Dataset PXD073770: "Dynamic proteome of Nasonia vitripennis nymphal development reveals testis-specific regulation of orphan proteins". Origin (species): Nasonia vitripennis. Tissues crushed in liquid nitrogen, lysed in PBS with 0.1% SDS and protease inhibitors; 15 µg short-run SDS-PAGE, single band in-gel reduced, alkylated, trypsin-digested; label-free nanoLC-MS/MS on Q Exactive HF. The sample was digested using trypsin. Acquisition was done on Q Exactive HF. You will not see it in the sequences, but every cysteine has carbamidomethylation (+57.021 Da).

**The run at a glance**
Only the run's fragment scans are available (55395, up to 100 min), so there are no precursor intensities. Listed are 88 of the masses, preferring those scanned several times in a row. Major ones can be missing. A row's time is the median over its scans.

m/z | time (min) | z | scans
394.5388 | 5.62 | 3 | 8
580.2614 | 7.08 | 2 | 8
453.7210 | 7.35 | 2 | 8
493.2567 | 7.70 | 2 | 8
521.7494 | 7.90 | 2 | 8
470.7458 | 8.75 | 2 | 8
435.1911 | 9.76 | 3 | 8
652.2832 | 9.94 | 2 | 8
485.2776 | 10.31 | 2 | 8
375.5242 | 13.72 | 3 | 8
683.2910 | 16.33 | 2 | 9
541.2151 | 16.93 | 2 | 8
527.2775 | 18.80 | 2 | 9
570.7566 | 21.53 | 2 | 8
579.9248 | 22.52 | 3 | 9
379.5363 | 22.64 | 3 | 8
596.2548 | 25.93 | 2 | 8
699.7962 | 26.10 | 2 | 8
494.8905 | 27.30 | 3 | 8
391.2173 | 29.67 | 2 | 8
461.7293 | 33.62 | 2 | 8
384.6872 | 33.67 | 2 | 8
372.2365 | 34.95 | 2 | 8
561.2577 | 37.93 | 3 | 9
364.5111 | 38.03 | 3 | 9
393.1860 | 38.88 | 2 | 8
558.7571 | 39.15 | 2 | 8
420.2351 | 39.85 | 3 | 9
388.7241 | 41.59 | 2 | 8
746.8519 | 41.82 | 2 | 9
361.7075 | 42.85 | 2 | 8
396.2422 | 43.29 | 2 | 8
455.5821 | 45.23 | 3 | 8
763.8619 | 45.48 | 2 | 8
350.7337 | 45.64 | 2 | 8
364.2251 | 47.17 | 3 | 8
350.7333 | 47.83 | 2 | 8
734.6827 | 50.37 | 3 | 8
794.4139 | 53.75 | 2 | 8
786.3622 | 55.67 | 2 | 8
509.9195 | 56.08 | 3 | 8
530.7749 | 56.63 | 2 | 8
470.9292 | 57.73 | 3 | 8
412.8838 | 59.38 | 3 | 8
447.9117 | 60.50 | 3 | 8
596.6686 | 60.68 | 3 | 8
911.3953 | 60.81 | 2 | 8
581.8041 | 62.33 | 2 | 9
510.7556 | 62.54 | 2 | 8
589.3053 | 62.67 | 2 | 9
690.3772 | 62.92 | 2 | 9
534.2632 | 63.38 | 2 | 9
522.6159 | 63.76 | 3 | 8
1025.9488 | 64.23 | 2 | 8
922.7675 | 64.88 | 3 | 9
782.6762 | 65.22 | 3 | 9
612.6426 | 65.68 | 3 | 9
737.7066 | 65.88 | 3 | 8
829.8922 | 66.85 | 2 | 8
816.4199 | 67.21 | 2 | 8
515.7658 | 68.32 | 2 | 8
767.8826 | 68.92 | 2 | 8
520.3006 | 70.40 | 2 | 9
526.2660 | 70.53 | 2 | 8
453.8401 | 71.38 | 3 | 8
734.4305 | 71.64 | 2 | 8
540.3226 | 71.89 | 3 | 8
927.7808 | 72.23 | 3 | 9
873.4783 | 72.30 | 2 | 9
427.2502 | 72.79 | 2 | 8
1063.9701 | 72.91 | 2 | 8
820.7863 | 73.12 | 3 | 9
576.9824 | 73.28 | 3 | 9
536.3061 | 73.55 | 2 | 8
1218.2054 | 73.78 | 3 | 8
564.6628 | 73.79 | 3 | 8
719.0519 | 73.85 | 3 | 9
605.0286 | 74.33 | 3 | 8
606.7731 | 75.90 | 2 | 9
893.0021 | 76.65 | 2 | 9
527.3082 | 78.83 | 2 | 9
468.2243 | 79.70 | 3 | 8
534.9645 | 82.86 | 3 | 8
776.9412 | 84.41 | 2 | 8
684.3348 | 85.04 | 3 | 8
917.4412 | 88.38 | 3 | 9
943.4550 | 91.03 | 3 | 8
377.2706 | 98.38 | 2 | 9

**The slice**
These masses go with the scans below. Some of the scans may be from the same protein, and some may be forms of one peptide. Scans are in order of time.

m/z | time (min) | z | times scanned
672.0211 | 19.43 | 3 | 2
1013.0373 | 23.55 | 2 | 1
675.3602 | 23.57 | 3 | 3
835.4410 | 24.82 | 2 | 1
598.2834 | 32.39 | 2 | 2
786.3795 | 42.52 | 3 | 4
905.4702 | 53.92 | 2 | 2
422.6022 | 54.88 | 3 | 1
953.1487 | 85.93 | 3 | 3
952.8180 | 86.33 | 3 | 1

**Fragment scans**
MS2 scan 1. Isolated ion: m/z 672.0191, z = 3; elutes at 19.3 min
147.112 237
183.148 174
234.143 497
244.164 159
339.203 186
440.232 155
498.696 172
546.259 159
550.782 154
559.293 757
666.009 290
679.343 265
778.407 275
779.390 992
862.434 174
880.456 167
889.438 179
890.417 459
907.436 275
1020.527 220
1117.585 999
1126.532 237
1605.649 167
Plausible peptides:
* EPVKENVTPLQSSNKESK	0.90
Explained peaks:
- y1, 147.112
- y2, 234.143
- internal PLQ, 339.203
- b8-H2O^2, 440.232
- y10-NH3^2, 550.782
- y10^2, 559.293
- prec-H2O^3, 666.009
- b6-H2O, 679.343
- b7-H2O, 778.407
- y7, 779.390
- y8-H2O, 889.438
- y8-NH3, 890.417
- y8, 907.436
- y9, 1020.527
- y10, 1117.585

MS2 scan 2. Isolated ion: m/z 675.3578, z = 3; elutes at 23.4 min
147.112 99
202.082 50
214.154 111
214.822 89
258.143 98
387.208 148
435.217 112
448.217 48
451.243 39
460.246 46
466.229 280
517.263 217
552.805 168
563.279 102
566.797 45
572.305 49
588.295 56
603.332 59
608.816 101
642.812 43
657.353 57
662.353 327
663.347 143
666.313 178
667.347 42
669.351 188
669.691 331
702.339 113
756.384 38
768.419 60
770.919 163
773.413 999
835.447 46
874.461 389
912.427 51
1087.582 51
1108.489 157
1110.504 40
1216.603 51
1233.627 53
Plausible peptides:
* EPKEPVKENVTPLQSSNK	0.99
Explained peaks:
- y1, 147.112
- internal SN, 202.082
- internal KE, 258.143
- y7^2, 387.208
- y4, 435.217
- b8-H2O^2, 460.246
- b4-H2O, 466.229
- b9-H2O^2, 517.263
- y5, 563.279
- b10-H2O^2, 566.797
- y11^2, 608.816
- b6-H2O, 662.353
- b6-NH3, 663.347
- prec-H2O^3, 669.351
- prec-NH3^3, 669.691
- y7-NH3, 756.384
- y14^2, 770.919
- y7, 773.413
- y15^2, 835.447
- y8, 874.461
- y10, 1087.582
- y11, 1216.603
- b11-H2O, 1233.627

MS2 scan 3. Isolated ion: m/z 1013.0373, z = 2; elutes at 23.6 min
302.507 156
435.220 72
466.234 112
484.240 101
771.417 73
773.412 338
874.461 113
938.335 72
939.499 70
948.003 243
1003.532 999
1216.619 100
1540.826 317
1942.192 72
Plausible peptides:
* EPKEPVKENVTPLQSSNK at M+1	0.90
Explained peaks:
- y4, 435.220
- b4-H2O, 466.234
- b4, 484.240
- y7, 773.412
- y8, 874.461
- b17^2, 939.499
- y17^2, 948.003
- prec-H2O^2, 1003.532
- y11, 1216.619
- y14, 1540.826

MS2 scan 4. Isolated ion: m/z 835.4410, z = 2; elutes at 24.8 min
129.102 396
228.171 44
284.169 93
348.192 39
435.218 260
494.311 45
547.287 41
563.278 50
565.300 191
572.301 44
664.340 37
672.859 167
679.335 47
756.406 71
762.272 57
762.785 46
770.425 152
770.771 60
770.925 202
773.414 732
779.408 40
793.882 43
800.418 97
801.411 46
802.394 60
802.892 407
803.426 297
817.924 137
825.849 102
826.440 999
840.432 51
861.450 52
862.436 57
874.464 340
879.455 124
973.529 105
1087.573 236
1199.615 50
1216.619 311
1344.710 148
Compared with scan 1, the neutral mass is about 344.17 Da lighter. Moved by the same mass: scan 1's y7 to 435.218 (y4 here), y8 to 563.278 (y5 here), y10 to 773.414 (y7 here).
Plausible peptides:
* EPVKENVTPLQSSNK	0.99
Explained peaks:
- y1-H2O, 129.102
- internal VK, 228.171
- y3, 348.192
- y4, 435.218
- y5, 563.278
- b5-H2O, 565.300
- y12-NH3^2, 664.340
- y12^2, 672.859
- b6-H2O, 679.335
- y14^2, 770.925
- y7, 773.414
- prec-H2O^2, 826.440
- y8, 874.464
- b8-H2O, 879.455
- y9, 973.529
- y10, 1087.573
- y11, 1216.619
- y12, 1344.710

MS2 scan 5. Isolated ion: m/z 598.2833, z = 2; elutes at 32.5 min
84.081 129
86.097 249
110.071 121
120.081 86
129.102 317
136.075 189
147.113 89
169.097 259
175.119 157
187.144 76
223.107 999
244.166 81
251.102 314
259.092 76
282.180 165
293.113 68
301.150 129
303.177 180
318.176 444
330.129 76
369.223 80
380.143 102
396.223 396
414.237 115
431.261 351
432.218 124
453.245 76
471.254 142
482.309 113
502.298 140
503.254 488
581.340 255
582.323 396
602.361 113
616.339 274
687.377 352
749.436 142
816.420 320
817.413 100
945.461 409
Plausible peptides:
* SYEEAIAEQR	0.99
Explained peaks:
- imm(L/I), 86.097
- imm(Y), 136.075
- y1, 175.119
- a2, 223.107
- b2, 251.102
- internal EE, 259.092
- internal YE, 293.113
- y2, 303.177
- internal EEA, 330.129
- b3, 380.143
- y3, 432.218
- y4, 503.254
- y5, 616.339
- y6, 687.377
- y7, 816.420
- y8, 945.461

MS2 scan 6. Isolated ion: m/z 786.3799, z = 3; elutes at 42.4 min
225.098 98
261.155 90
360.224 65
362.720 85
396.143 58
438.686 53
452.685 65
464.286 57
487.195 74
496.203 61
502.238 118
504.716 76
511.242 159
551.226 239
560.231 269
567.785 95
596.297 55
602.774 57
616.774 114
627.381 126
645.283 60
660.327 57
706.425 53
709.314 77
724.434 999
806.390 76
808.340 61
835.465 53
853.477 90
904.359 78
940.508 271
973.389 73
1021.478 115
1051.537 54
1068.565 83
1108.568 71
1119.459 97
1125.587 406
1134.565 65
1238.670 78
Plausible peptides:
* SHS[+79.9663]RENLSQIGQSEPPGLVNK	0.95
Explained peaks:
- b2, 225.098
- y2, 261.155
- y3, 360.224
- y7^2, 362.720
- b6^2, 396.143
- b7^2, 452.685
- internal PPGLV, 464.286
- b8-H2O^2, 487.195
- b8^2, 496.203
- b9-H3PO4^2, 511.242
- b9-H2O^2, 551.226
- b9^2, 560.231
- b10-H3PO4^2, 567.785
- b11-H3PO4^2, 596.297
- b10^2, 616.774
- y6, 627.381
- b11^2, 645.283
- b12-H3PO4^2, 660.327
- b12^2, 709.314
- y7, 724.434
- b7-H3PO4, 806.390
- b14-H2O^2, 808.340
- y8-H2O, 835.465
- y8, 853.477
- b7, 904.359
- y9, 940.508
- b8-H2O, 973.389
- b9-H3PO4, 1021.478
- y10-NH3, 1051.537
- y10, 1068.565
- y11-NH3, 1108.568
- b9, 1119.459
- y11, 1125.587
- b10-H3PO4, 1134.565
- y12, 1238.670

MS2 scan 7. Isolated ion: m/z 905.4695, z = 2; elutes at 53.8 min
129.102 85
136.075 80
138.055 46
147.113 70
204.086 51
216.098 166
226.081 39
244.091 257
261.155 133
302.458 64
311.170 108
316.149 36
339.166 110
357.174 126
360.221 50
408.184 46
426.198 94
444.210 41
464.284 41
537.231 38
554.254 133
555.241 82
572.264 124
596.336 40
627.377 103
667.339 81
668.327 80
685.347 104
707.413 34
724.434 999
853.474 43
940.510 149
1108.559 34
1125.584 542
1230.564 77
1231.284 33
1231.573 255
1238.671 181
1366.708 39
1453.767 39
Relative to scan 6, the neutral mass is about 547.19 Da lighter. The peaks in common include that scan's y2, y3, y6, y7, y8, y9, y11 and y12. Moved by the same mass: scan 6's b7 to 357.174 (b3 here), b9 to 572.264 (b5 here).
Plausible peptides:
* ENLSQIGQSEPPGLVNK	0.99
Explained peaks:
- y1-H2O, 129.102
- y1, 147.113
- a2, 216.098
- b2-H2O, 226.081
- b2, 244.091
- y2, 261.155
- b3-H2O, 339.166
- b3, 357.174
- y3, 360.221
- b4-H2O, 426.198
- b4, 444.210
- internal PPGLV, 464.284
- b5-H2O, 554.254
- b5-NH3, 555.241
- b5, 572.264
- y6, 627.377
- b6-H2O, 667.339
- b6-NH3, 668.327
- b6, 685.347
- y7-NH3, 707.413
- y7, 724.434
- y8, 853.474
- y9, 940.510
- y11-NH3, 1108.559
- y11, 1125.584
- y12, 1238.671
- y13, 1366.708
- y14, 1453.767

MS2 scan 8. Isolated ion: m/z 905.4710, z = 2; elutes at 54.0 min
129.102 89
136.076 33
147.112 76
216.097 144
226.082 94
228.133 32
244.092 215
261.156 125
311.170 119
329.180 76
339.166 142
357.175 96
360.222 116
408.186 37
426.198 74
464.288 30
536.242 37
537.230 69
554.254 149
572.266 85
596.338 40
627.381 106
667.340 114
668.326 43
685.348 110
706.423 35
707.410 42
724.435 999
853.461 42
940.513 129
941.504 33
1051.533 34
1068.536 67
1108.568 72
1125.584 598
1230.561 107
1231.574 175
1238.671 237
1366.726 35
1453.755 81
Same precursor as scan 7 and at about the same time. Shared peaks include scan 7's y3, y6, y7, y9, y11, y12, y13 and y14.
Plausible peptides:
* ENLSQIGQSEPPGLVNK	0.99
Explained peaks:
- y1-H2O, 129.102
- y1, 147.112
- a2, 216.097
- b2-H2O, 226.082
- internal NL, 228.133
- b2, 244.092
- y2, 261.156
- a3, 329.180
- b3-H2O, 339.166
- b3, 357.175
- y3, 360.222
- b4-H2O, 426.198
- internal PPGLV, 464.288
- b5-H2O, 554.254
- b5, 572.266
- y6, 627.381
- b6-H2O, 667.340
- b6-NH3, 668.326
- b6, 685.348
- y7-NH3, 707.410
- y7, 724.435
- y9, 940.513
- y10-NH3, 1051.533
- y11-NH3, 1108.568
- y11, 1125.584
- y12, 1238.671
- y13, 1366.726
- y14, 1453.755

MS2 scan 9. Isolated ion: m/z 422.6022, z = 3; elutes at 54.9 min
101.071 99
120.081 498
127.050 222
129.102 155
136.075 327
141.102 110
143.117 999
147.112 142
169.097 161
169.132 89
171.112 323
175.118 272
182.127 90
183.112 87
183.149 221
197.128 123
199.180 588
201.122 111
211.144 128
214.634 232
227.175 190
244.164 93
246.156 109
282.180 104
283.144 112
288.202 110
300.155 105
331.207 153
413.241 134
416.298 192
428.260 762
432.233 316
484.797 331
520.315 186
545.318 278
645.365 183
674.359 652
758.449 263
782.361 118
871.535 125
Plausible peptides:
* LIAPIINDIRK	0.99
Explained peaks:
- y1-H2O, 129.102
- y1, 147.112
- a2, 199.180
- b2, 227.175
- internal IAP, 282.180
- y3, 416.298
- y8^2, 484.797
- y9^2, 520.315
- y5, 645.365
- y6, 758.449
- y7, 871.535

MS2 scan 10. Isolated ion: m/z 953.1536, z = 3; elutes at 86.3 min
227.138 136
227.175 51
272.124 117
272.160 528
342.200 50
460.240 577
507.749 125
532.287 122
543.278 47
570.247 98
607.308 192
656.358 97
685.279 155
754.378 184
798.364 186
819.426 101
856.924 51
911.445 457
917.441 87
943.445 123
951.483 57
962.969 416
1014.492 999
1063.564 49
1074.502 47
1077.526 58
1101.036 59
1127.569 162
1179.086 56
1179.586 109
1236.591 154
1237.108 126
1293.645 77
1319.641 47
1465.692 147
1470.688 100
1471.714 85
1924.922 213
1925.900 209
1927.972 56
Plausible peptides:
* SALLDGVYIPDNKDDILPYFFPSEK at M+1	0.99
Explained peaks:
- internal LL, 227.175
- internal DGV, 272.124
- b3, 272.160
- internal LLD, 342.200
- y4, 460.240
- y8^2, 507.749
- internal PDNKD, 570.247
- y5, 607.308
- b7, 656.358
- internal PDNKDD, 685.279
- y6, 754.378
- b8, 819.426
- y14^2, 856.924
- y7, 917.441
- y16^2, 962.969
- y8, 1014.492
- y18^2, 1101.036
- y9, 1127.569
- y20^2, 1179.086
- y20^2 M+1, 1179.586
- y21^2, 1236.591
- y12, 1470.688
- y16, 1924.922

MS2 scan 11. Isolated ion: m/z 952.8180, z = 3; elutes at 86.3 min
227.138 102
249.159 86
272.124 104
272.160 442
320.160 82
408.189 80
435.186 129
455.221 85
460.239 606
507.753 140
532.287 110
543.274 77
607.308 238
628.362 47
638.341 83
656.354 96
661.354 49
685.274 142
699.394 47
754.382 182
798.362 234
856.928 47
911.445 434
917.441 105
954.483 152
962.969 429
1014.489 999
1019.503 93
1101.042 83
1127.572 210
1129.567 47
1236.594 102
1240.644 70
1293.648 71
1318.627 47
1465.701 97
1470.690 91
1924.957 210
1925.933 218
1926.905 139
Plausible peptides:
* SALLDGVYIPDNKDDILPYFFPSEK	0.99
Explained peaks:
- internal DGV, 272.124
- b3, 272.160
- internal GVY, 320.160
- internal PYF, 408.189
- internal DGVY, 435.186
- internal PDNK, 455.221
- y4, 460.239
- y8^2, 507.753
- y5, 607.308
- a7, 628.362
- b7-H2O, 638.341
- b7, 656.354
- internal PDNKDD, 685.274
- y6, 754.382
- y14^2, 856.928
- y7, 917.441
- y16^2, 962.969
- y8, 1014.489
- y17^2, 1019.503
- y18^2, 1101.042
- y9, 1127.572
- y21^2, 1236.594
- y10, 1240.644
- y12, 1470.690
- y16, 1924.957

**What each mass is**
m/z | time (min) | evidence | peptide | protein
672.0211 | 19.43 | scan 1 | EPVKENVTPLQSSNKESK | Kinectin (A0A7M7LV56)
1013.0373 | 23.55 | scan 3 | EPKEPVKENVTPLQSSNK at M+1 | Kinectin (A0A7M7LV56)
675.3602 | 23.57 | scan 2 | EPKEPVKENVTPLQSSNK | Kinectin (A0A7M7LV56)
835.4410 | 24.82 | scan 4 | EPVKENVTPLQSSNK | Kinectin (A0A7M7LV56)
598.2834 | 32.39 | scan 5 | SYEEAIAEQR | Kinectin (A0A7M7LV56)
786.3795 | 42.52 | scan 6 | SHS[+79.9663]RENLSQIGQSEPPGLVNK | Kinectin (A0A7M7LV56)
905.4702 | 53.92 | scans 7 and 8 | ENLSQIGQSEPPGLVNK | Kinectin (A0A7M7LV56)
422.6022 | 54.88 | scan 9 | LIAPIINDIRK | DM10 domain-containing protein (A0A7M7GFU5)
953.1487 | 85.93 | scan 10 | SALLDGVYIPDNKDDILPYFFPSEK at M+1 | DM10 domain-containing protein (A0A7M7GFU5)
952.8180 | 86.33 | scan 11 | SALLDGVYIPDNKDDILPYFFPSEK | DM10 domain-containing protein (A0A7M7GFU5)

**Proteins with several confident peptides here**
- Scans 1, 2, 3, 4, 5, 6, 7 and 8: 6 peptides of Kinectin (A0A7M7LV56). These scans cover residues 32-41, 161-181 and 240-260 of its 1233 residues.
- Scans 9, 10 and 11: 2 peptides of DM10 domain-containing protein (100122356, A0A7M7GFU5). These scans cover residues 181-205 and 233-243 of its 360 residues.